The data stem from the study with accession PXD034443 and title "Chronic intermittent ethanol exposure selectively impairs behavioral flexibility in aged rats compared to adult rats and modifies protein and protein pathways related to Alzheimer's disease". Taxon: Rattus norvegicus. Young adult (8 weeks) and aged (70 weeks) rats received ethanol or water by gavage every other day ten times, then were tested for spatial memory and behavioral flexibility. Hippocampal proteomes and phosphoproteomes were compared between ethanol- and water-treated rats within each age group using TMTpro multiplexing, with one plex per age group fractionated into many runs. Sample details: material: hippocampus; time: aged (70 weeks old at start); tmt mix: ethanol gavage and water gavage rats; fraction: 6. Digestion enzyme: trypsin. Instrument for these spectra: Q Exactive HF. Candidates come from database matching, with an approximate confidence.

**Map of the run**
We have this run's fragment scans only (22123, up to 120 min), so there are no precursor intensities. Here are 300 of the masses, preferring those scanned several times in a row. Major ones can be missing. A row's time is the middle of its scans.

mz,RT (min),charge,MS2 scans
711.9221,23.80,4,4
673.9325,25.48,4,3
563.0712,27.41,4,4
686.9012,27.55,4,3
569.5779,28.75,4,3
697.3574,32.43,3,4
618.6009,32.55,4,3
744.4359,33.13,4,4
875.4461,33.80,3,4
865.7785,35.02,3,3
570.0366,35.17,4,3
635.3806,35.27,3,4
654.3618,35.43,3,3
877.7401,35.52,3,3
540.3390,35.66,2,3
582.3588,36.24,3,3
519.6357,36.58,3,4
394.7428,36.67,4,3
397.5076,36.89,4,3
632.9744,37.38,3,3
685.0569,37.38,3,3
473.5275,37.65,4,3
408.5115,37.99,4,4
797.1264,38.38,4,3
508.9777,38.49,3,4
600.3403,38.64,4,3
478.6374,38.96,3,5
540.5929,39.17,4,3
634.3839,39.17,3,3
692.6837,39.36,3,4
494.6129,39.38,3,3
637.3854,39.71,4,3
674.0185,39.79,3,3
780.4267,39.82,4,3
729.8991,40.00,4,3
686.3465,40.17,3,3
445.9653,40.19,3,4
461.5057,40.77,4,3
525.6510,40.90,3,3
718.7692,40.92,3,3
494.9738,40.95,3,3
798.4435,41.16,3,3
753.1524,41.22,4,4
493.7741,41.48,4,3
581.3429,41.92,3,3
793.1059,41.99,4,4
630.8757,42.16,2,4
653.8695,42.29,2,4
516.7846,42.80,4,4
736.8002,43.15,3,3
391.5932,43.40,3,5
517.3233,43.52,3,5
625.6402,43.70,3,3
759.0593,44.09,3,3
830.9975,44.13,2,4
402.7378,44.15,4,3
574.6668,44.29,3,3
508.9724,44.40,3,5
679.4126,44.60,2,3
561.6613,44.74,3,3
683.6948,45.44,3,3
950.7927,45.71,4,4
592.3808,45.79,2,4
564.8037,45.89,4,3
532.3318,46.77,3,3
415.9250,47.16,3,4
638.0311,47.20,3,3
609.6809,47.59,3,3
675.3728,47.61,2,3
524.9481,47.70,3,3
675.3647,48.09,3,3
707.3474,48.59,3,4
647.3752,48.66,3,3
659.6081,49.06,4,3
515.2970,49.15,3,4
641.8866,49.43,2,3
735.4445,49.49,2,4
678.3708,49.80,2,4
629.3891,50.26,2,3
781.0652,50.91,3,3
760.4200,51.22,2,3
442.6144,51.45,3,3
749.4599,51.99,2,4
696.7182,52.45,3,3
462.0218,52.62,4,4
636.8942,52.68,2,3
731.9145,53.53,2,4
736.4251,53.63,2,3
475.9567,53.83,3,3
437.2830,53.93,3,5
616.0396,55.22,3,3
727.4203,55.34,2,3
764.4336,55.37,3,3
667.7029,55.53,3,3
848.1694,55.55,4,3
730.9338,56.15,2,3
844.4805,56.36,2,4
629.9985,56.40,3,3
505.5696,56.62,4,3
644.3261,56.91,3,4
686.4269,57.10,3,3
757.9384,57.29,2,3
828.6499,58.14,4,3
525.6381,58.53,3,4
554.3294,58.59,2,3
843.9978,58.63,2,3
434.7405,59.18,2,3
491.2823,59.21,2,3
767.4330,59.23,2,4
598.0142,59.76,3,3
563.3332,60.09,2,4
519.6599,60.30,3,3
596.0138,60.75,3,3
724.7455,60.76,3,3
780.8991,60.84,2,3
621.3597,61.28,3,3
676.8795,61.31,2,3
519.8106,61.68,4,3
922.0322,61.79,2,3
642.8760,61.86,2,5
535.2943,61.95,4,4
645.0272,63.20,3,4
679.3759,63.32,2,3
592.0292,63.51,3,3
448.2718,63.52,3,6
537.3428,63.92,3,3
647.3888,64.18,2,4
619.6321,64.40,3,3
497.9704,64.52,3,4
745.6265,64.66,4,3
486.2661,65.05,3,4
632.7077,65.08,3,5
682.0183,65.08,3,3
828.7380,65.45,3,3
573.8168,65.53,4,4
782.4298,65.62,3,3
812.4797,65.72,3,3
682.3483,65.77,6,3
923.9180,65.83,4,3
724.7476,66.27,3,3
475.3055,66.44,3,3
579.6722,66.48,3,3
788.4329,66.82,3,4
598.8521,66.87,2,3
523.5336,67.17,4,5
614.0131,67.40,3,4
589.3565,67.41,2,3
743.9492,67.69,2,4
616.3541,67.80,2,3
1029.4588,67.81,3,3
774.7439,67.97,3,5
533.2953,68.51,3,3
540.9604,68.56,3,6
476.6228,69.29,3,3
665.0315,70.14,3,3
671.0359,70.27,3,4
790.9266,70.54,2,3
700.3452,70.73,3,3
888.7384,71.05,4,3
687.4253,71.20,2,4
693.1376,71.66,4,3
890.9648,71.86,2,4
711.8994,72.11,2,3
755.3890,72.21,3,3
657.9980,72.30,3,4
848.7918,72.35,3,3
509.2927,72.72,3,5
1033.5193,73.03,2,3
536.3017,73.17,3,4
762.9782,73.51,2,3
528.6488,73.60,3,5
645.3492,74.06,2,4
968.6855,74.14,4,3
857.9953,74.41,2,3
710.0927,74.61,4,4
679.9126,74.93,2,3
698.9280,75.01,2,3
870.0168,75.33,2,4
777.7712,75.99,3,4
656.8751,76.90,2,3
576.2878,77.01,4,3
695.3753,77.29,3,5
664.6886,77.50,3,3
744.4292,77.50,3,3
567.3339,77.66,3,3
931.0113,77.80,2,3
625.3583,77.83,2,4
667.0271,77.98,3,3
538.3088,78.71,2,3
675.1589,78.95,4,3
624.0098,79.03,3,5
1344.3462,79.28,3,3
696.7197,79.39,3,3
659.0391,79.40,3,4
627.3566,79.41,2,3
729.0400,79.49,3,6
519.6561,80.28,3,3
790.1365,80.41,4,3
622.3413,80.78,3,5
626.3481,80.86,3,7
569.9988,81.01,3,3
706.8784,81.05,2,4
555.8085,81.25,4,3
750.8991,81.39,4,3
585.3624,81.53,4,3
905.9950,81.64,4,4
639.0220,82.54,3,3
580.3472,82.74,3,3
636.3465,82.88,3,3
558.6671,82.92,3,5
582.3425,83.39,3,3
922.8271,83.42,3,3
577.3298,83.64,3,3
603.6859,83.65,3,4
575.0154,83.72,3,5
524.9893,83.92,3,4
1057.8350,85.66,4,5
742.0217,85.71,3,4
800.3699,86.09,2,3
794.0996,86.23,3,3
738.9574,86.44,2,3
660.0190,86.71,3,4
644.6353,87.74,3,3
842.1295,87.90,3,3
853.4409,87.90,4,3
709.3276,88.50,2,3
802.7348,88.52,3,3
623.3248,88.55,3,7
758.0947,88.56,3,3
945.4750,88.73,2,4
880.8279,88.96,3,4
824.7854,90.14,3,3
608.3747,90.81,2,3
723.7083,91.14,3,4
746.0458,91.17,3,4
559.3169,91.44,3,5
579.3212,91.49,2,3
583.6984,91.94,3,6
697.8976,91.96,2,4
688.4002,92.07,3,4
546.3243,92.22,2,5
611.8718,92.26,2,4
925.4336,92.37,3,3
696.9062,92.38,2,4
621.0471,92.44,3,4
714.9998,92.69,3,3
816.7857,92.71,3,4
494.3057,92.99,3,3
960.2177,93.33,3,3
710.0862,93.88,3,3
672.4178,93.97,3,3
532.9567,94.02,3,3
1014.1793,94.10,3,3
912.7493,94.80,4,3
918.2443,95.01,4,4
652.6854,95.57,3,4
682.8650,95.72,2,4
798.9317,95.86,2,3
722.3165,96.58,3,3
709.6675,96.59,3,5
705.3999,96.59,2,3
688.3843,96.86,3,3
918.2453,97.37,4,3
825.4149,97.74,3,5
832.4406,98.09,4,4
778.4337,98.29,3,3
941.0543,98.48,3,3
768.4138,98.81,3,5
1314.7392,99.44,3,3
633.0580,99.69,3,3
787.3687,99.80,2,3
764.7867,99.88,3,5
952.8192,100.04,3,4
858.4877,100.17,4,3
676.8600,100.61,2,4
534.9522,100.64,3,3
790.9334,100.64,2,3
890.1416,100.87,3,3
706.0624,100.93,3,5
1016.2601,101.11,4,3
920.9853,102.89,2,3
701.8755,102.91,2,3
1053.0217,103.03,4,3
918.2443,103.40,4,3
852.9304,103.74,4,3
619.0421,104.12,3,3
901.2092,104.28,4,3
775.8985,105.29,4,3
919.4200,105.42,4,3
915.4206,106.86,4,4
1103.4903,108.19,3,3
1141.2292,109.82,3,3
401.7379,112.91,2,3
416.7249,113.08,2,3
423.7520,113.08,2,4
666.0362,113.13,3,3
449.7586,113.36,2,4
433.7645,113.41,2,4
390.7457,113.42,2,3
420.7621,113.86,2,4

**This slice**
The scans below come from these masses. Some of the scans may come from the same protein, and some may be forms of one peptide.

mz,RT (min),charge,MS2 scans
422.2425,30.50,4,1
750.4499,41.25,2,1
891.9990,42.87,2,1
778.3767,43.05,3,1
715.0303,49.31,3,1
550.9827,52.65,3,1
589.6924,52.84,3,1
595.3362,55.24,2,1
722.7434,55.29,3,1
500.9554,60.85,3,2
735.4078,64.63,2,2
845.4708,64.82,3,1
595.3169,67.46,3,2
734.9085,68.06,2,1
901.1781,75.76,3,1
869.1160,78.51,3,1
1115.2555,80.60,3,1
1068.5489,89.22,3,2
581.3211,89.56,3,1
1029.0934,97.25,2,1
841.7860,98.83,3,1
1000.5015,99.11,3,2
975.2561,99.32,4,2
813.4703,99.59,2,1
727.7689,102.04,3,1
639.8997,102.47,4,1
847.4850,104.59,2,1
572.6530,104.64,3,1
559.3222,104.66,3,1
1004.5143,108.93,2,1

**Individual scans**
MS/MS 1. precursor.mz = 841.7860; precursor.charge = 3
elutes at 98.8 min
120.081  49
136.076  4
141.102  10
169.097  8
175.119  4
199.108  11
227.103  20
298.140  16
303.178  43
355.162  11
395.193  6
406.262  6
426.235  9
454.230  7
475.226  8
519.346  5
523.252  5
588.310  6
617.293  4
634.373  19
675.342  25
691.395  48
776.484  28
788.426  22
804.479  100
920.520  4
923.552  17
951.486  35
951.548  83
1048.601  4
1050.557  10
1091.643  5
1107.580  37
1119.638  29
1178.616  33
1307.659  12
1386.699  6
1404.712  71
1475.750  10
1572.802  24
Peptide call: [+304.2071]-TLDGLFPAPEAGVYLSLGDQR
Certainty: 99%
Lower-ranked matches: none
Source protein: Intercellular adhesion molecule 5 (Icam5, D4A435)
Peak identities: 120.081 [imm. F], 136.076 [imm. Y], 141.102 [internal PA-28], 169.097 [internal PA], 175.119 [y1], 199.108 [internal PE-28], 227.103 [internal PE], 298.140 [internal APE], 303.178 [y2], 355.162 [internal PEAG], 395.193 [internal PAPE], 406.262 [b1], 454.230 [internal PEAGV], 475.226 [y4], 519.346 [b2], 523.252 [internal PAPEAG], 588.310 [y5], 617.293 [internal PEAGVY], 634.373 [b3], 675.342 [y6], 691.395 [b4], 776.484 [a5], 788.426 [y7], 804.479 [b5], 923.552 [a6], 951.486 [y8], 951.548 [b6], 1048.601 [b7], 1050.557 [y9], 1091.643 [a8], 1107.580 [y10], 1119.638 [b8], 1178.616 [y11], 1307.659 [y12], 1386.699 [y13-18], 1404.712 [y13], 1475.750 [y14], 1572.802 [y15]

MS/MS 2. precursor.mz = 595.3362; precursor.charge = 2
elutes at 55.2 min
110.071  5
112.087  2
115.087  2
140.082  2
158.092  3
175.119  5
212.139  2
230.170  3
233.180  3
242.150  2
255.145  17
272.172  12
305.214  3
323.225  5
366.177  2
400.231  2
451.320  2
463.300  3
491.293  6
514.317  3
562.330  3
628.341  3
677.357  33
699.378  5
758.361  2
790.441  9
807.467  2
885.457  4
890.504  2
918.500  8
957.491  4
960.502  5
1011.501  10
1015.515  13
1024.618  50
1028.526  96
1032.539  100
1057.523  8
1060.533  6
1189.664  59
Peptide call: [+304.2071]-WADLQPR
Certainty: 99%
Lower-ranked matches: none
Source protein: Intercellular adhesion molecule 5 (Icam5, D4A435)
Peak identities: 112.087 [imm. R-17], 158.092 [y1-17], 175.119 [y1], 255.145 [y2-17], 272.172 [y2], 305.214 [tag ion], 400.231 [y3], 463.300 [a1], 491.293 [b1], 562.330 [b2], 628.341 [y5], 677.357 [b3], 699.378 [y6], 790.441 [b4], 890.504 [a5], 918.500 [b5], 1189.664 [p]

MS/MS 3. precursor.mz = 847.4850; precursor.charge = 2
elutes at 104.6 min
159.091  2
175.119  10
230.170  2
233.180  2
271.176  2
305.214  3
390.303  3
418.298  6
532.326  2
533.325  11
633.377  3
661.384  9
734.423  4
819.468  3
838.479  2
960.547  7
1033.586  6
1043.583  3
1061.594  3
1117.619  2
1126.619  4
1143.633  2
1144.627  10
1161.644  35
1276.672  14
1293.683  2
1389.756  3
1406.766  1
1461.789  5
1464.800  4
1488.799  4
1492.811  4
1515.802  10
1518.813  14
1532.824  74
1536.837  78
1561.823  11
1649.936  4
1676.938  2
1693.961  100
Peptide call: [+304.2071]-LDQWLTTMLLR
Certainty: 99%
Lower-ranked matches: none
Source protein: Beta-soluble NSF attachment protein (Napb, P85969) (or a close relative)
Peak identities: 159.091 [imm. W], 175.119 [y1], 271.176 [y2-17], 305.214 [tag ion], 390.303 [a1], 418.298 [b1], 532.326 [y4], 533.325 [b2], 633.377 [y5], 661.384 [b3], 734.423 [y6], 838.479 [p-18(2+)], 960.547 [b5], 1033.586 [y8], 1043.583 [b6-18], 1061.594 [b6], 1143.633 [y9-18], 1144.627 [b7-18], 1161.644 [y9], 1276.672 [y10], 1293.683 [b8], 1406.766 [b9], 1693.961 [p]

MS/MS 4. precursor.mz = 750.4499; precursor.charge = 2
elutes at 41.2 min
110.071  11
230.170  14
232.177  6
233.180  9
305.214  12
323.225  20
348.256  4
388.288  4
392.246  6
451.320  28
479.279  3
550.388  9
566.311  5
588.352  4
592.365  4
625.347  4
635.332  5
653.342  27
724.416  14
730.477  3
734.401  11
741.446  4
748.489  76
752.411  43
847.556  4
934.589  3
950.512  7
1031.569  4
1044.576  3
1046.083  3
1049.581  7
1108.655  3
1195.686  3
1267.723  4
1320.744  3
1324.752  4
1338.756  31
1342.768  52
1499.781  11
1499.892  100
Peptide call: [+304.2071]-SSSSVPTVK[+304.2071]
Certainty: 99%
Lower-ranked matches: none
Source protein: Methylmalonate-semialdehyde/malonate-semialdehyde dehydrogenase [acylating], mitochondrial (Aldh6a1, Q02253)
Peak identities: 305.214 [tag ion], 392.246 [b1], 451.320 [y1], 479.279 [b2], 550.388 [y2], 566.311 [b3], 625.347 [a4], 635.332 [b4-18], 653.342 [b4], 724.416 [a5], 730.477 [y4-18], 734.401 [b5-18], 741.446 [p-18(2+)], 748.489 [y4], 752.411 [b5], 847.556 [y5], 934.589 [y6], 950.512 [b7], 1031.569 [b8-18], 1049.581 [b8], 1108.655 [y8], 1499.892 [p]

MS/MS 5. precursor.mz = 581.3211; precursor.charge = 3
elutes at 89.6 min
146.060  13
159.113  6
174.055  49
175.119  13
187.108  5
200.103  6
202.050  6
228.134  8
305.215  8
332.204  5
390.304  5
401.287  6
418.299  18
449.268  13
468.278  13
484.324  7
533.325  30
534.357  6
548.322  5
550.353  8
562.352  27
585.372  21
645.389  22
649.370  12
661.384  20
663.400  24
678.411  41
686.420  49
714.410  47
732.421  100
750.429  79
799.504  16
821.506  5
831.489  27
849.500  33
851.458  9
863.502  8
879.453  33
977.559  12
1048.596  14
Against scan 3, this peptide measures about 47.99 Da heavier. Shared peaks include scan 3's b1, b2, b3 and y1.
Peptide call: [+304.2071]-LDQW[+31.9898]LTTM[+15.9949]LLR
Certainty: 90%
Lower-ranked matches: none
Source protein: Beta-soluble NSF attachment protein (Napb, P85969) (or a close relative)
Peak identities: 175.119 [y1], 305.215 [tag ion], 390.304 [a1], 401.287 [y3], 418.299 [b1], 484.324 [y4-64], 533.325 [b2], 548.322 [y4], 585.372 [y5-64], 649.370 [y5], 661.384 [b3], 686.420 [y6-64], 799.504 [y7-64], 851.458 [a4], 863.502 [y7], 879.453 [b4]

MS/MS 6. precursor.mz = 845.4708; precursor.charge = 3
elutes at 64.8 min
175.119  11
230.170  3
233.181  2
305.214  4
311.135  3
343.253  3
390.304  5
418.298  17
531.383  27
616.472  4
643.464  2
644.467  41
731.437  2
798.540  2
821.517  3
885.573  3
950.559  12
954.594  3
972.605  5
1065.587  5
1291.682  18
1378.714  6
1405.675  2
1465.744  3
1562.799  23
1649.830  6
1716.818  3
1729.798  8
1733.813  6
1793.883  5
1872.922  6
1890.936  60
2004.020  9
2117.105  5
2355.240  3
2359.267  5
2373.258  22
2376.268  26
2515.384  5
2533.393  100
Peptide call: [+304.2071]-LLLPGSSPSSPEDEVK[+304.2071]DR
Certainty: 99%
Lower-ranked matches: none
Source protein: FRY microtubule binding protein (Fry, A0A096MKB4)
Peak identities: 175.119 [y1], 305.214 [tag ion], 390.304 [a1], 418.298 [b1], 531.383 [b2], 616.472 [a3], 644.467 [b3], 798.540 [b5], 821.517 [y4], 885.573 [b6], 950.559 [y5], 954.594 [b7-18], 972.605 [b7], 1065.587 [y6], 1291.682 [y8], 1378.714 [y9], 1465.744 [y10], 1562.799 [y11], 1649.830 [y12], 1793.883 [y14], 1872.922 [y15-18], 1890.936 [y15], 2004.020 [y16], 2117.105 [y17]

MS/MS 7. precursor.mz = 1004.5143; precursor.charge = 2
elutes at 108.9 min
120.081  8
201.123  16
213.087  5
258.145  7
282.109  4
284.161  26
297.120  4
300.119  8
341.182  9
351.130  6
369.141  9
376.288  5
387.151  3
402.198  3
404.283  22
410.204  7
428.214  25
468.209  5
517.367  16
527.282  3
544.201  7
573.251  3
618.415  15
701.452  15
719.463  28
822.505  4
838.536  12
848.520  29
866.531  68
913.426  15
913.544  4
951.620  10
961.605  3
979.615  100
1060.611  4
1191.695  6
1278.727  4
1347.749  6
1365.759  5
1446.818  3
Peptide call: [+304.2071]-VLTTFLPDSSVSGTS[+79.9663]L
Certainty: 75%
Lower-ranked matches: [+304.2071]-VLTTFLPDSSVS[+79.9663]GTSL [20%]
The fragments leave the site open.
Source protein: FRY microtubule binding protein (Fry, A0A096MKB4)
Peak identities for the first candidate: 120.081 [imm. F], 201.123 [y2-98], 213.087 [internal PD], 282.109 [internal PDS-18], 300.119 [internal PDS], 376.288 [a1], 387.151 [internal PDSS], 404.283 [b1], 517.367 [b2], 544.201 [y5], 573.251 [internal PDSSVS], 618.415 [b3], 701.452 [b4-18], 719.463 [b4], 838.536 [a5], 848.520 [b5-18], 866.531 [b5], 951.620 [a6], 961.605 [b6-18], 979.615 [b6], 1191.695 [b8], 1278.727 [b9], 1347.749 [b10-18], 1365.759 [b10], 1446.818 [b11-18]

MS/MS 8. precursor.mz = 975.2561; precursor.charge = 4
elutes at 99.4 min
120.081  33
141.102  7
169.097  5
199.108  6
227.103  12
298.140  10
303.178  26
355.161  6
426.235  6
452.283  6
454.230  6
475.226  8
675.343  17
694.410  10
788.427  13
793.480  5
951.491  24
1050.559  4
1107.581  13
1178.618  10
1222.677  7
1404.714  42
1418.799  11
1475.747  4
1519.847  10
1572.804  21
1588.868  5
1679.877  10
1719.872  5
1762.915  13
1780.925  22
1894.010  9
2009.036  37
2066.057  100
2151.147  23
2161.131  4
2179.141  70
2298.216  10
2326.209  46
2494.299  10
Compared with scan 1, this peptide measures about 1374.66 Da heavier. Shared peaks include scan 1's y7, y8, y9, y10, y11, y13, y14 and y15. Moved by the same mass: scan 1's b1 to 1780.925 (b13 here), b2 to 1894.010 (b14 here), b3 to 2009.036 (b15 here), b4 to 2066.057 (b16 here), b5 to 2179.141 (b17 here).
Peptide call: [+304.2071]-FLEVGSERPVTC[+57.0215]TLDGLFPAPEAGVYLSLGDQR
Certainty: 99%
Lower-ranked matches: none
Source protein: Intercellular adhesion molecule 5 (Icam5, D4A435)
Peak identities: 120.081 [imm. F], 141.102 [internal PA-28], 169.097 [internal PA], 199.108 [internal PE-28], 227.103 [internal PE], 298.140 [internal APE], 303.178 [y2], 355.161 [internal PEAG], 452.283 [b1], 454.230 [internal PEAGV], 475.226 [y4], 675.343 [y6], 694.410 [b3], 788.427 [y7], 793.480 [b4], 951.491 [y8], 1050.559 [y9], 1107.581 [y10], 1178.618 [y11], 1222.677 [b8], 1404.714 [y13], 1418.799 [b10], 1475.747 [y14], 1519.847 [b11], 1572.804 [y15], 1679.877 [b12], 1719.872 [y16], 1762.915 [b13-18], 1780.925 [b13], 1894.010 [b14], 2009.036 [b15], 2066.057 [b16], 2151.147 [a17], 2161.131 [b17-18], 2179.141 [b17], 2298.216 [a18], 2326.209 [b18], 2494.299 [b20]

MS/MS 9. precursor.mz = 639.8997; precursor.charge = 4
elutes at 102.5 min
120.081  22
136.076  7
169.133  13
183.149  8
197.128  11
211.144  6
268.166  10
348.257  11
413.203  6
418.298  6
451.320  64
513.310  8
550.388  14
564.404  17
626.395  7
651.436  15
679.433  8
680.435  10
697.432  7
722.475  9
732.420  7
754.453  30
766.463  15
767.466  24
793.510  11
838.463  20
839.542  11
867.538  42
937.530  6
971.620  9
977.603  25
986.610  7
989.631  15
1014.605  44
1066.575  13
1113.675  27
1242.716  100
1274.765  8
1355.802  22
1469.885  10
Peptide call: [+304.2071]-HALAGLFVEILVPVAATVK[+304.2071]
Certainty: 99%
Lower-ranked matches: none
Source protein: FRY microtubule binding protein (Fry, A0A096MKB4)
Peak identities: 120.081 [imm. F], 169.133 [internal VP-28], 197.128 [internal VP], 268.166 [internal PVA], 451.320 [y1], 513.310 [b2], 550.388 [y2], 626.395 [b3], 651.436 [y3], 697.432 [b4], 722.475 [y4], 754.453 [b5], 793.510 [y5], 839.542 [a6], 867.538 [b6], 971.620 [y7-18], 986.610 [a7], 989.631 [y7], 1014.605 [b7], 1113.675 [b8], 1242.716 [b9], 1355.802 [b10]

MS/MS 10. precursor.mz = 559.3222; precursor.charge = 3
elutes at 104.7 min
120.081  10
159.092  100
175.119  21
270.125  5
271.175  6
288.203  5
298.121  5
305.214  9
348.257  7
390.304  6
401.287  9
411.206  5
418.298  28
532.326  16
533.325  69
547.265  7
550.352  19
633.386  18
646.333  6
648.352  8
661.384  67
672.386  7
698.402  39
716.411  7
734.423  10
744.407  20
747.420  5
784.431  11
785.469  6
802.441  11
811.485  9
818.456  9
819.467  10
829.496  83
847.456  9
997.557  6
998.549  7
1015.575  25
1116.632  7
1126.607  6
Against scan 3, this peptide measures about 18.01 Da lighter. Shared peaks include that scan's b1, b2, b3, y1 and y4. Shifted by that mass: scan 3's y6 to 716.411, y8 to 1015.575.
Peptide call: [+304.2071]-LDQWLT[-18.0106]TMLLR
Certainty: 80%
Lower-ranked matches: another sequence or form [20%]
Source protein: Beta-soluble NSF attachment protein (Napb, P85969) (or a close relative), if the peptide is right
Peak identities: 159.092 [imm. W], 175.119 [y1], 271.175 [y2-17], 288.203 [y2], 305.214 [tag ion], 390.304 [a1], 401.287 [y3], 418.298 [b1], 532.326 [y4], 533.325 [b2], 661.384 [b3], 698.402 [y6-18], 716.411 [y6], 811.485 [y7-18], 819.467 [a4], 829.496 [y7], 847.456 [b4], 997.557 [y8-18], 998.549 [y8-17], 1015.575 [y8]

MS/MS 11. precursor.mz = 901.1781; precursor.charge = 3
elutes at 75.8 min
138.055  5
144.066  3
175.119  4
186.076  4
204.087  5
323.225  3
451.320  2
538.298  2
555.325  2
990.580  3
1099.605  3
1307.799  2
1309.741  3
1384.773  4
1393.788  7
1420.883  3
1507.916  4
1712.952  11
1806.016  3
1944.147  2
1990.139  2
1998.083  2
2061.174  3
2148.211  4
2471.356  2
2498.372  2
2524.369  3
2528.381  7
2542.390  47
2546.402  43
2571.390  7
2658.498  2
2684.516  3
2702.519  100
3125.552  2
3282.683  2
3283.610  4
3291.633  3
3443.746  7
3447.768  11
Peptide call: [+304.2071]-TVTVGVEYRPVVAELAASPPSVR
Certainty: 60%
Lower-ranked matches: another sequence or form [40%]
Source protein: Intercellular adhesion molecule 5 (Icam5, D4A435), if the peptide is right
Peak identities: 175.119 [y1], 538.298 [y5-17], 555.325 [y5], 990.580 [b7], 1309.741 [b9]

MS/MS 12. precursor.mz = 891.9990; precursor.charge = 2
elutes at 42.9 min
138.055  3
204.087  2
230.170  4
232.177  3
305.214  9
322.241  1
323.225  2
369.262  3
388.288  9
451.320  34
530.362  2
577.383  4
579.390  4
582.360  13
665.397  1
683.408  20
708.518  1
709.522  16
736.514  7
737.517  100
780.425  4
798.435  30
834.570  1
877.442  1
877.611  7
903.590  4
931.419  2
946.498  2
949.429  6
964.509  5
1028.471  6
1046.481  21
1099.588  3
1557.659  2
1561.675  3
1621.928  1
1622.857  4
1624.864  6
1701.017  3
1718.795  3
Peptide call: [+304.2071]-K[+304.2071]PC[+47.9847]DTMK[+304.2071]
Certainty: 90%
Lower-ranked matches: none
Source protein: Glutamate receptor 2 (Gria2, P19491) (or a close relative)
Peak identities: 305.214 [tag ion], 451.320 [y1], 582.360 [y2], 665.397 [y3-18], 683.408 [y3], 709.522 [a1], 737.517 [b1], 780.425 [y4-18], 798.435 [y4], 834.570 [b2], 931.419 [y5-18], 949.429 [y5], 1028.471 [y6-18], 1046.481 [y6]

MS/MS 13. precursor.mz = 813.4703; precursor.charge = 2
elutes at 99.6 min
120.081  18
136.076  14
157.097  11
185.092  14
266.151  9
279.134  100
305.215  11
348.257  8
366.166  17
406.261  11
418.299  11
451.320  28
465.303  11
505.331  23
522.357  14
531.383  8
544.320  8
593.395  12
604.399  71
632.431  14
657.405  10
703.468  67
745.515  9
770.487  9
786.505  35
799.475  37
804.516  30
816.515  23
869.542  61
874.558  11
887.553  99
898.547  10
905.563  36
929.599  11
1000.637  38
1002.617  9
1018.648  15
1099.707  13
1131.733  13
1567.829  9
Peptide call: [+304.2071]-TVVVTTILESPY
Certainty: 99%
Lower-ranked matches: none
Source protein: Glutamate receptor 2 (Gria2, P19491)
Peak identities: 136.076 [imm. Y], 157.097 [internal SP-28], 185.092 [internal SP], 279.134 [y2], 305.215 [tag ion], 366.166 [y3], 406.261 [b1], 505.331 [b2], 604.399 [b3], 703.468 [b4], 786.505 [b5-18], 804.516 [b5], 887.553 [b6-18], 905.563 [b6], 1000.637 [b7-18], 1018.648 [b7], 1131.733 [b8]

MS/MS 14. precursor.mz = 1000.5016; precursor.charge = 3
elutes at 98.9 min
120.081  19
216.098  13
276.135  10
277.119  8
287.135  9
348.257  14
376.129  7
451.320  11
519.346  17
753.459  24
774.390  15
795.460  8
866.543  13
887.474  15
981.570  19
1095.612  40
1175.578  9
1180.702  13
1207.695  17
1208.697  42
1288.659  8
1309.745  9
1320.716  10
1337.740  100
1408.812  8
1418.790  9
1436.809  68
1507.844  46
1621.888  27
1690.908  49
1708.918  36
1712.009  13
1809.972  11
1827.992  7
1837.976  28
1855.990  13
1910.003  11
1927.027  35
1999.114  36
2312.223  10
Peptide call: [+304.2071]-LTPHIDNLEVANSFAVTNAFC[+57.0215]SQF
Certainty: 99%
Lower-ranked matches: none
Source protein: Glutamate receptor 2 (Gria2, P19491)
Peak identities: 120.081 [imm. F], 216.098 [internal TN], 276.135 [y2-18], 277.119 [y2-17], 287.135 [internal TNA], 376.129 [internal C[+57.0215]SQ], 519.346 [b2], 753.459 [b4], 866.543 [b5], 981.570 [b6], 1095.612 [b7], 1180.702 [a8], 1208.697 [b8], 1309.745 [a9], 1320.716 [b9-17], 1337.740 [b9], 1408.812 [a10], 1418.790 [b10-18], 1436.809 [b10], 1507.844 [b11], 1621.888 [b12], 1690.908 [b13-18], 1708.918 [b13], 1827.992 [a14], 1837.976 [b14-18], 1855.990 [b14], 1910.003 [b15-17], 1927.027 [b15], 2312.223 [b19]

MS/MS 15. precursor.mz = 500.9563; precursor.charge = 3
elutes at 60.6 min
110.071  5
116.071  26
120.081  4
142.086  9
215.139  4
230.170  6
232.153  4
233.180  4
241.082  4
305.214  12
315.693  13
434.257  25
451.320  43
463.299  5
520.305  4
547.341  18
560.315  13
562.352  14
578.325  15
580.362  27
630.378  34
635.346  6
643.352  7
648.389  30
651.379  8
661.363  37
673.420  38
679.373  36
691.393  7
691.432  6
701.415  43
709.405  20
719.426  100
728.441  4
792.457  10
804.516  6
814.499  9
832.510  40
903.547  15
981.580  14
Peptide call: [+304.2071]-WSTLEEK[+304.2071]
Certainty: 99%
Lower-ranked matches: none
Source protein: Glutamate receptor 2 (Gria2, P19491)
Peak identities: 305.214 [tag ion], 451.320 [y1], 463.299 [a1], 560.315 [b2-18], 562.352 [y2-18], 578.325 [b2], 580.362 [y2], 651.379 [a3], 661.363 [b3-18], 679.373 [b3], 691.393 [y3-18], 709.405 [y3], 792.457 [b4]

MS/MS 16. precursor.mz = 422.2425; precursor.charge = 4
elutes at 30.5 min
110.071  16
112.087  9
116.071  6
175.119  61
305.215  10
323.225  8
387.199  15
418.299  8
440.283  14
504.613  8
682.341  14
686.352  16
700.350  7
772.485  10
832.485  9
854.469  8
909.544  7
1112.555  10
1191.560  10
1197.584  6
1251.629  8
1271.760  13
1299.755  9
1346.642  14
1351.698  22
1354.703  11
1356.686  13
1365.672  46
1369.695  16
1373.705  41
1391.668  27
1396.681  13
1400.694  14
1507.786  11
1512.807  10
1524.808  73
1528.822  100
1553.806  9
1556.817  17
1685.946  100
Peptide call: no reliable match

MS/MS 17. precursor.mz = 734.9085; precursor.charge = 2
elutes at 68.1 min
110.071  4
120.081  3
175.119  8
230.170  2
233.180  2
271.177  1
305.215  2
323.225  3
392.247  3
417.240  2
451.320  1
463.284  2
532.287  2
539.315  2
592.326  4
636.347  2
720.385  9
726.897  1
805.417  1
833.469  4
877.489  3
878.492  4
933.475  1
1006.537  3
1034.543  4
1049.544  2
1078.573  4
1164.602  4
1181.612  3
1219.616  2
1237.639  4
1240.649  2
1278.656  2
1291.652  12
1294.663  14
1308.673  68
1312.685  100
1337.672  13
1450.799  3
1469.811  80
Peptide call: [+304.2071]-SAEQLSNFLR
Certainty: 90%
Lower-ranked matches: none
Source protein: FRY microtubule binding protein (Fry, A0A096MKB4)
Peak identities: 120.081 [imm. F], 175.119 [y1], 271.177 [y2-17], 305.215 [tag ion], 392.247 [b1], 463.284 [b2], 532.287 [y4-17], 592.326 [b3], 636.347 [y5], 720.385 [b4], 833.469 [b5], 877.489 [y7], 1006.537 [y8], 1034.543 [b7], 1181.612 [b8]

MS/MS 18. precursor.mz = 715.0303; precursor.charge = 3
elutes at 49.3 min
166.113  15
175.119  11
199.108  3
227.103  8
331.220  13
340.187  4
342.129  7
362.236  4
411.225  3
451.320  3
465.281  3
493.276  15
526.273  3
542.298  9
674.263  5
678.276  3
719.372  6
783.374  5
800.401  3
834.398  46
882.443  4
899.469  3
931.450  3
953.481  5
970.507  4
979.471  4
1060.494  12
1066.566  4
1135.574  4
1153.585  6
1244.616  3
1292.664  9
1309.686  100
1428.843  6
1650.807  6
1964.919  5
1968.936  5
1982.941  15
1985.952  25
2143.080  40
Peptide call: [+304.2071]-GMPEDPELAVQEPDRR
Certainty: 99%
Lower-ranked matches: none
Source protein: Solute carrier family 25 member 44 (Slc25a44, A6J675)
Peak identities: 166.113 [y2(2+)], 175.119 [y1], 199.108 [internal PE-28], 227.103 [internal PE], 331.220 [y2], 340.187 [internal PEL], 342.129 [internal PED], 362.236 [b1], 411.225 [internal PELA], 465.281 [a2], 493.276 [b2], 526.273 [y4-17], 542.298 [y9(2+)], 719.372 [b4], 783.374 [y6-17], 800.401 [y6], 834.398 [b5], 882.443 [y7-17], 899.469 [y7], 931.450 [b6], 953.481 [y8-17], 970.507 [y8], 1060.494 [b7], 1066.566 [y9-17], 1244.616 [b9], 1292.664 [y11-17], 1309.686 [y11], 1650.807 [y14], 2143.080 [p]

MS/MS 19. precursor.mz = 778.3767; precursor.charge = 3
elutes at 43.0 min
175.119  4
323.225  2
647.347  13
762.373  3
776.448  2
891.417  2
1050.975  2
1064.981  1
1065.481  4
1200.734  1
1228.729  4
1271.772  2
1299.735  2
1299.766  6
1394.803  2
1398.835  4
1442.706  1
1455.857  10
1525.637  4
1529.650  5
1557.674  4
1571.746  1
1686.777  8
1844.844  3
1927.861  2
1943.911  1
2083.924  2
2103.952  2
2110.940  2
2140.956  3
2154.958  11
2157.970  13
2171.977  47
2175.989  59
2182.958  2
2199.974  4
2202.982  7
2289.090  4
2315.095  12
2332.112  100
Peptide call: [+304.2071]-TIQESSNLNEEDTGVTNR plus a sodium ion in place of a proton (+21.982 Da), site not determined
Certainty: 40%
Lower-ranked matches: another sequence or form [60%]
Source protein: Rho GTPase-activating protein 21 (Arhgap21, A0A8I6GDA1), if the peptide is right
Peak identities: 175.119 [y1], 647.347 [y6], 762.373 [y7], 776.448 [b4], 891.417 [y8], 1442.706 [b10], 1557.674 [y14], 1571.746 [b11], 1686.777 [b12], 1844.844 [b14], 1927.861 [y17], 1943.911 [b15]

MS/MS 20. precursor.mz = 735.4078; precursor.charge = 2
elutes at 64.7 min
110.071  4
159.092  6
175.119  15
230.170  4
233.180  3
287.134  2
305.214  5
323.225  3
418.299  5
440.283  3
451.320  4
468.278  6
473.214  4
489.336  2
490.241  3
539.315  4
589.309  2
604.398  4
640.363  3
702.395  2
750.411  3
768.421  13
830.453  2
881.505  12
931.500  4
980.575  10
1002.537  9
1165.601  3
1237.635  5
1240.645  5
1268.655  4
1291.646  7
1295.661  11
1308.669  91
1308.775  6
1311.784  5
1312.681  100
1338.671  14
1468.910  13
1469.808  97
Peptide call: [+304.2071]-YATQLVWER
Certainty: 99%
Lower-ranked matches: none
Source protein: Serine racemase (Srr, Q76EQ0)
Peak identities: 159.092 [imm. W], 175.119 [y1], 287.134 [y2-17], 305.214 [tag ion], 440.283 [a1], 468.278 [b1], 473.214 [y3-17], 490.241 [y3], 539.315 [b2], 589.309 [y4], 640.363 [b3], 702.395 [y5], 750.411 [b4-18], 768.421 [b4], 830.453 [y6], 881.505 [b5], 931.500 [y7], 980.575 [b6], 1002.537 [y8], 1469.808 [p]

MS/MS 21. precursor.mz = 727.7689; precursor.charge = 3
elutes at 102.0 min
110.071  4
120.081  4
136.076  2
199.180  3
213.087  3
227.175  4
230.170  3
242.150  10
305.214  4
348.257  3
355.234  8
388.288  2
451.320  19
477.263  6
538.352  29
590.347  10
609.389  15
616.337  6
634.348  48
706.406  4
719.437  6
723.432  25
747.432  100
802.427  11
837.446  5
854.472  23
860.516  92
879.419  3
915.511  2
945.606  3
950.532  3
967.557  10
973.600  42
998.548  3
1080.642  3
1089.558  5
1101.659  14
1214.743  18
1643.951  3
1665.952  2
Peptide call: [+304.2071]-GGSQILLQLLMNASK[+304.2071]
Certainty: 99%
Lower-ranked matches: none
Source protein: Cytosolic carboxypeptidase 1 (Agtpbp1, A6KAI4)
Peak identities: 199.180 [internal IL-28], 227.175 [internal IL], 242.150 [internal QI], 305.214 [tag ion], 355.234 [internal QIL], 451.320 [y1], 538.352 [y2], 609.389 [y3], 616.337 [b4-18], 634.348 [b4], 706.406 [y4-17], 719.437 [a5], 723.432 [y4], 747.432 [b5], 837.446 [y5-17], 854.472 [y5], 860.516 [b6], 945.606 [a7], 950.532 [y6-17], 967.557 [y6], 973.600 [b7], 1080.642 [y7], 1101.659 [b8], 1214.743 [b9], 1643.951 [b13]

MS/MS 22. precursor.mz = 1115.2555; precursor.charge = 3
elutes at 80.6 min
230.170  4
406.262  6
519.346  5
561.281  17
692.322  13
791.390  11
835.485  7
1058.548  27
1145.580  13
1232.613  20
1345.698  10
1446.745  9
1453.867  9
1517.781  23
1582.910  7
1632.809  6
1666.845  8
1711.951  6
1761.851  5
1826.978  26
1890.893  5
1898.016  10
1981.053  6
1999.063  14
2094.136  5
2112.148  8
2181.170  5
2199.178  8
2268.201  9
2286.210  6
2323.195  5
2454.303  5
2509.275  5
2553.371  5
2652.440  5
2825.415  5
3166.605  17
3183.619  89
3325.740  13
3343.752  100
Peptide call: [+304.2071]-TITSQWK[+304.2071]EEDATLSSPAVVMPTMGR
Certainty: 99%
Lower-ranked matches: none
Source protein: Methylmalonate-semialdehyde/malonate-semialdehyde dehydrogenase [acylating], mitochondrial (Aldh6a1, Q02253)
Peak identities: 406.262 [b1], 519.346 [b2], 561.281 [y5], 692.322 [y6], 791.390 [y7], 835.485 [b5], 1058.548 [y10], 1145.580 [y11], 1232.613 [y12], 1345.698 [y13], 1446.745 [y14], 1453.867 [b7], 1517.781 [y15], 1582.910 [b8], 1632.809 [y16], 1711.951 [b9], 1761.851 [y17], 1826.978 [b10], 1890.893 [y18], 1898.016 [b11], 1981.053 [b12-18], 1999.063 [b12], 2094.136 [b13-18], 2112.148 [b13], 2181.170 [b14-18], 2199.178 [b14], 2268.201 [b15-18], 2286.210 [b15], 2323.195 [y19], 2454.303 [b17], 2509.275 [y20], 2553.371 [b18], 2652.440 [b19], 2825.415 [y23], 3343.752 [p]

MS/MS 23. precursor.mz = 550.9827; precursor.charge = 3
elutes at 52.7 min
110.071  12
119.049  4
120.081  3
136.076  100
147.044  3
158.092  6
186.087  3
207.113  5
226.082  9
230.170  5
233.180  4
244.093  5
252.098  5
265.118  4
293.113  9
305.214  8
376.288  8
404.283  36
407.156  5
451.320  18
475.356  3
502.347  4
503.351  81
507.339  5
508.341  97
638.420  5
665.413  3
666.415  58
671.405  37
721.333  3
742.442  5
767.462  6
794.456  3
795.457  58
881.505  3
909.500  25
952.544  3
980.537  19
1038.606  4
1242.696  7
Peptide call: [+304.2071]-VVYENAYGK[+304.2071]
Certainty: 99%
Lower-ranked matches: none
Source protein: Thioredoxin reductase 1, cytoplasmic (Txnrd1, O89049)
Peak identities: 136.076 [imm. Y], 158.092 [internal NA-28], 186.087 [internal NA], 226.082 [internal EN-18], 244.093 [internal EN], 265.118 [internal YE-28], 293.113 [internal YE], 305.214 [tag ion], 376.288 [a1], 404.283 [b1], 407.156 [internal YEN], 451.320 [y1], 475.356 [a2], 503.351 [b2], 508.341 [y2], 638.420 [a3], 666.415 [b3], 671.405 [y3], 742.442 [y4], 767.462 [a4], 795.457 [b4], 881.505 [a5], 909.500 [b5], 952.544 [a6], 980.537 [b6]

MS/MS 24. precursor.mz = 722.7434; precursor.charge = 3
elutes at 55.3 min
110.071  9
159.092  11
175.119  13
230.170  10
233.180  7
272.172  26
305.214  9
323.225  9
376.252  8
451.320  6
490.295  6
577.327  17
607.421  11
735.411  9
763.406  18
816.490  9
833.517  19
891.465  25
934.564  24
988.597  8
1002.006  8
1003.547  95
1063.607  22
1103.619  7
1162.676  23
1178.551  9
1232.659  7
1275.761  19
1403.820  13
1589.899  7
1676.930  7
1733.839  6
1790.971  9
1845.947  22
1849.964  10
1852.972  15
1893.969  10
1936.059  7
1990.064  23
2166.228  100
Peptide call: [+304.2071]-ANSWQLVETPEK[+304.2071]R
Certainty: 99%
Lower-ranked matches: none
Source protein: Disks large-associated protein 4 (Dlgap4, P97839)
Peak identities: 159.092 [imm. W], 175.119 [y1], 305.214 [tag ion], 376.252 [b1], 490.295 [b2], 577.327 [b3], 607.421 [y2], 735.411 [a4], 763.406 [b4], 816.490 [y4-17], 833.517 [y4], 891.465 [b5], 934.564 [y5], 1063.607 [y6], 1103.619 [b7], 1162.676 [y7], 1232.659 [b8], 1275.761 [y8], 1403.820 [y9], 1589.899 [y10], 1676.930 [y11], 1790.971 [y12], 2166.228 [p]

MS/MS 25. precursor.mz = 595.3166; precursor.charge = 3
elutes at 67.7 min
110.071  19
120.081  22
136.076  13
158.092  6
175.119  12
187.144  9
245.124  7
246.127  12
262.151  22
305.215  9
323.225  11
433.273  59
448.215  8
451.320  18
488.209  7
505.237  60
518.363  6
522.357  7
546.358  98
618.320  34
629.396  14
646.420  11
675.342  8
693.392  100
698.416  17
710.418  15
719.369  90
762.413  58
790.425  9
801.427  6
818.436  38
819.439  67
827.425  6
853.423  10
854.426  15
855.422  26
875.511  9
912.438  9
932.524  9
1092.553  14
Peptide call: [+304.2071]-QLM[+15.9949]C[+57.0215]IVTLGGESR
Certainty: 99%
Lower-ranked matches: none
Source protein: Intercellular adhesion molecule 5 (Icam5, D4A435)
Peak identities: 158.092 [y1-17], 175.119 [y1], 245.124 [y2-17], 262.151 [y2], 305.215 [tag ion], 433.273 [b1], 448.215 [y4], 488.209 [y5-17], 505.237 [y5], 518.363 [a2], 546.358 [b2], 618.320 [y6], 629.396 [b3-64], 693.392 [b3], 719.369 [y7], 818.436 [y8], 853.423 [b4]

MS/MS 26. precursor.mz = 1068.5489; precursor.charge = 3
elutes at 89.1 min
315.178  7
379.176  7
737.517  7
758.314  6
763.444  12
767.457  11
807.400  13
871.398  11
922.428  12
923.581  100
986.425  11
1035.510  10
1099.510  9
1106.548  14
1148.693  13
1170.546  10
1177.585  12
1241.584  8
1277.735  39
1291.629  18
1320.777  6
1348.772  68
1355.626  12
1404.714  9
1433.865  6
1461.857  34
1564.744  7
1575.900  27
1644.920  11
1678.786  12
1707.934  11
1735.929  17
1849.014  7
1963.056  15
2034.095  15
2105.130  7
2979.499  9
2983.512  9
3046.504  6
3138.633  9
Peptide call: [+304.2071]-K[+304.2071]ADPQEAINC[+57.0215]LNAAIDIYTDM[+15.9949]GR
Certainty: 99%
Lower-ranked matches: none
Source protein: Beta-soluble NSF attachment protein (Napb, P85969)
Peak identities: 315.178 [y3-64], 379.176 [y3], 737.517 [b1], 758.314 [y6], 807.400 [y7-64], 871.398 [y7], 922.428 [y8-64], 923.581 [b3], 986.425 [y8], 1035.510 [y9-64], 1099.510 [y9], 1106.548 [y10-64], 1148.693 [b5], 1170.546 [y10], 1177.585 [y11-64], 1241.584 [y11], 1277.735 [b6], 1291.629 [y12-64], 1320.777 [a7], 1348.772 [b7], 1355.626 [y12], 1404.714 [b20-17(2+)], 1433.865 [a8], 1461.857 [b8], 1564.744 [y14-64], 1575.900 [b9], 1678.786 [y15-64], 1707.934 [a10], 1735.929 [b10], 1849.014 [b11], 1963.056 [b12], 2034.095 [b13], 2105.130 [b14]

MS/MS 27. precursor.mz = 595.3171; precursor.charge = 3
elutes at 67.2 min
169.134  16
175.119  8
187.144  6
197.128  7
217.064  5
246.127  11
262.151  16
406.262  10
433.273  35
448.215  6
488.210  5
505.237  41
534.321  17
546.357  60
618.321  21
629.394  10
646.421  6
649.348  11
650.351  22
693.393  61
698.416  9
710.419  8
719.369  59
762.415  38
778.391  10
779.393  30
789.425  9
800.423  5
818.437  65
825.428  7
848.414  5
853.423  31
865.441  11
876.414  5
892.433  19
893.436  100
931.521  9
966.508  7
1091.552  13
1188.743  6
Same precursor as scan 25. Recurring here: that scan's b4, y1, y2, y4, y5, y6, y7 and y8.
Peptide call: [+304.2071]-QLM[+15.9949]C[+57.0215]IVTLGGESR
Certainty: 99%
Lower-ranked matches: none
Source protein: Intercellular adhesion molecule 5 (Icam5, D4A435)
Peak identities: 175.119 [y1], 262.151 [y2], 433.273 [b1], 448.215 [y4], 488.210 [y5-17], 505.237 [y5], 546.357 [b2], 618.321 [y6], 629.394 [b3-64], 693.393 [b3], 719.369 [y7], 789.425 [b4-64], 800.423 [y8-18], 818.437 [y8], 825.428 [a4], 853.423 [b4], 931.521 [y9], 966.508 [b5], 1091.552 [y10]

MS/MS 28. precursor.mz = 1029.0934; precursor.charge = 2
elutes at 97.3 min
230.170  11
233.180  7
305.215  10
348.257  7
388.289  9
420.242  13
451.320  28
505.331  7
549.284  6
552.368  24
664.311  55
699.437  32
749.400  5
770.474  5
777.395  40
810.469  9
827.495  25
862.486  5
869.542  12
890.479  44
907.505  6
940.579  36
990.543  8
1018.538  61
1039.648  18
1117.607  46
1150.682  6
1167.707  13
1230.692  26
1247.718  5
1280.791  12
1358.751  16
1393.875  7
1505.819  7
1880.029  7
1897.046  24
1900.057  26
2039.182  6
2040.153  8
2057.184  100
Peptide call: [+304.2071]-DEDILQVLQFTK[+304.2071]
Certainty: 99%
Lower-ranked matches: none
Source protein: Rho GTPase-activating protein 21 (Arhgap21, A0A8I6GDA1)
Peak identities: 305.215 [tag ion], 420.242 [b1], 451.320 [y1], 549.284 [b2], 552.368 [y2], 664.311 [b3], 699.437 [y3], 749.400 [a4], 777.395 [b4], 810.469 [y4-17], 827.495 [y4], 862.486 [a5], 890.479 [b5], 940.579 [y5], 990.543 [a6], 1018.538 [b6], 1039.648 [y6], 1117.607 [b7], 1150.682 [y7-17], 1167.707 [y7], 1230.692 [b8], 1280.791 [y8], 1358.751 [b9], 1393.875 [y9], 1505.819 [b10], 2057.184 [p]

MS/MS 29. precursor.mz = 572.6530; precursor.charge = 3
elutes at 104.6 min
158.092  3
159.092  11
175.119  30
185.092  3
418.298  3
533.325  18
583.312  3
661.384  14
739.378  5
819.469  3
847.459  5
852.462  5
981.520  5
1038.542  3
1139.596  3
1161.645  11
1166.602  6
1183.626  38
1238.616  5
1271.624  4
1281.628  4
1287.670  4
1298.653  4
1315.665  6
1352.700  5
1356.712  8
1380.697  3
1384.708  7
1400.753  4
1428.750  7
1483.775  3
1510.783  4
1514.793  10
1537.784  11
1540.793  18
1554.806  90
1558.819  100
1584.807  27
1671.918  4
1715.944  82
Peptide call: unassigned

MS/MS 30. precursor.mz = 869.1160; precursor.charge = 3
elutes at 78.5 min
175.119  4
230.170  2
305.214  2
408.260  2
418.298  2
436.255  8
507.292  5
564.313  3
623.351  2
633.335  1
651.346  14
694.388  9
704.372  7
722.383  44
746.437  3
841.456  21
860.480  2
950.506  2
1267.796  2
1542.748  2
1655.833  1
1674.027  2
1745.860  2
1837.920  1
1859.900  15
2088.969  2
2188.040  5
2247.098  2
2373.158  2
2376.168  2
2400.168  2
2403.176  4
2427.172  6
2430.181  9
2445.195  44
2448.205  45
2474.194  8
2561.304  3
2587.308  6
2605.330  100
Peptide call: no peptide assigned

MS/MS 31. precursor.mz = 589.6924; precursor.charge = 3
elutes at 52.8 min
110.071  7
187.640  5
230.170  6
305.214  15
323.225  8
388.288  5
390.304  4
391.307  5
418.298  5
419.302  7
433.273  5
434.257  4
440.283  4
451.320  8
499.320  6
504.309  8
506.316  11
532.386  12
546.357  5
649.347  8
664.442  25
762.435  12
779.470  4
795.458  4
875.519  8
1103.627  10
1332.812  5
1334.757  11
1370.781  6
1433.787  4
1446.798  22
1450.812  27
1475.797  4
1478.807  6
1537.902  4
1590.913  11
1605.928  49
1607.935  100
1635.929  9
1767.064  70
Peptide call: [+304.2071]-EGASILLDGRK[+304.2071]
Certainty: 99%
Lower-ranked matches: none
Source protein: Methylmalonate-semialdehyde/malonate-semialdehyde dehydrogenase [acylating], mitochondrial (Aldh6a1, Q02253)
Peak identities: 305.214 [tag ion], 434.257 [b1], 451.320 [y1], 649.347 [b4], 664.442 [y3], 762.435 [b5], 779.470 [y4], 875.519 [b6], 1103.627 [b8], 1767.064 [p]

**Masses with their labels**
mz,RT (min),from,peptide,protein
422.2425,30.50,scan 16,not assigned,-
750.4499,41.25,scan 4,[+304.2071]-SSSSVPTVK[+304.2071],Aldh6a1
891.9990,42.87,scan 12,[+304.2071]-K[+304.2071]PC[+47.9847]DTMK[+304.2071],Gria2 (or a close relative)
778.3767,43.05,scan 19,[+304.2071]-TIQESSNLNEEDTGVTNR with a sodium ion in place of a proton (+21.982 Da); the site is not settled (only a guess),"Arhgap21, if the peptide is right"
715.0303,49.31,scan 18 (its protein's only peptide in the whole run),[+304.2071]-GMPEDPELAVQEPDRR,Slc25a44 (rests on one peptide)
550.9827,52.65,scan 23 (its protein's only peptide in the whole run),[+304.2071]-VVYENAYGK[+304.2071],Txnrd1 (rests on one peptide)
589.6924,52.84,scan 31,[+304.2071]-EGASILLDGRK[+304.2071],Aldh6a1
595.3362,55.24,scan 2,[+304.2071]-WADLQPR,Icam5
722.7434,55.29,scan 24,[+304.2071]-ANSWQLVETPEK[+304.2071]R,Dlgap4
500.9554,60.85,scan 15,[+304.2071]-WSTLEEK[+304.2071],Gria2
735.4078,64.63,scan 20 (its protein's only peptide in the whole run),[+304.2071]-YATQLVWER,Srr (rests on one peptide)
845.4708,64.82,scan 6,[+304.2071]-LLLPGSSPSSPEDEVK[+304.2071]DR,Fry
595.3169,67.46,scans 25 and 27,[+304.2071]-QLM[+15.9949]C[+57.0215]IVTLGGESR,Icam5
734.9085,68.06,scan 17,[+304.2071]-SAEQLSNFLR,Fry
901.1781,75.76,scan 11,[+304.2071]-TVTVGVEYRPVVAELAASPPSVR (uncertain),"Icam5, if the peptide is right"
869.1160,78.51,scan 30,not assigned,-
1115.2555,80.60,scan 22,[+304.2071]-TITSQWK[+304.2071]EEDATLSSPAVVMPTMGR,Aldh6a1
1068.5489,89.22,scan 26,[+304.2071]-K[+304.2071]ADPQEAINC[+57.0215]LNAAIDIYTDM[+15.9949]GR,Napb
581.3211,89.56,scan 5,[+304.2071]-LDQW[+31.9898]LTTM[+15.9949]LLR,Napb (or a close relative)
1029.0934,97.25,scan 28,[+304.2071]-DEDILQVLQFTK[+304.2071],Arhgap21
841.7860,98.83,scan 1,[+304.2071]-TLDGLFPAPEAGVYLSLGDQR,Icam5
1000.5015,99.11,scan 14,[+304.2071]-LTPHIDNLEVANSFAVTNAFC[+57.0215]SQF,Gria2
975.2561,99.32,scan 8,[+304.2071]-FLEVGSERPVTC[+57.0215]TLDGLFPAPEAGVYLSLGDQR,Icam5
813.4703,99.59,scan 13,[+304.2071]-TVVVTTILESPY,Gria2
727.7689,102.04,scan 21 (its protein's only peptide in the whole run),[+304.2071]-GGSQILLQLLMNASK[+304.2071],Agtpbp1 (rests on one peptide)
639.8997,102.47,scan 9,[+304.2071]-HALAGLFVEILVPVAATVK[+304.2071],Fry
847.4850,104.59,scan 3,[+304.2071]-LDQWLTTMLLR,Napb (or a close relative)
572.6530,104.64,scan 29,not assigned,-
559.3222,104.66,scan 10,[+304.2071]-LDQWLT[-18.0106]TMLLR (uncertain),"Napb (or a close relative), if the peptide is right"
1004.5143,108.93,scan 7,[+304.2071]-VLTTFLPDSSVSGTS[+79.9663]L (site uncertain),Fry

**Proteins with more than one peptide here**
- Scans 1, 2, 8, 25 and 27: 4 peptides of Intercellular adhesion molecule 5 (Icam5, D4A435). These scans cover residues 35-41, 238-270 and 299-311 of its 917 residues. Scan 11 may belong here too.
- Scans 3, 5 and 26: 2 peptides of Beta-soluble NSF attachment protein (Napb, P85969). These scans cover residues 94-116 and 271-281 of its 297 residues. 1 of the peptides could also come from a close relative. Scan 10 may belong here too.
- Scans 4, 22 and 31: 3 peptides of Methylmalonate-semialdehyde/malonate-semialdehyde dehydrogenase [acylating], mitochondrial (Aldh6a1, Q02253). These scans cover residues 33-41, 377-387 and 511-535 of its 535 residues.
- Scans 6, 7, 9 and 17: 4 peptides of FRY microtubule binding protein (Fry, A0A096MKB4). These scans cover residues 356-374, 1418-1435, 1866-1875 and 3041-3056 of its 3056 residues.
- Scans 12, 13, 14 and 15: 4 peptides of Glutamate receptor 2 (Gria2, P19491). These scans cover residues 58-81, 277-283, 415-426 and 737-743 of its 883 residues. 1 of the peptides could also come from a close relative.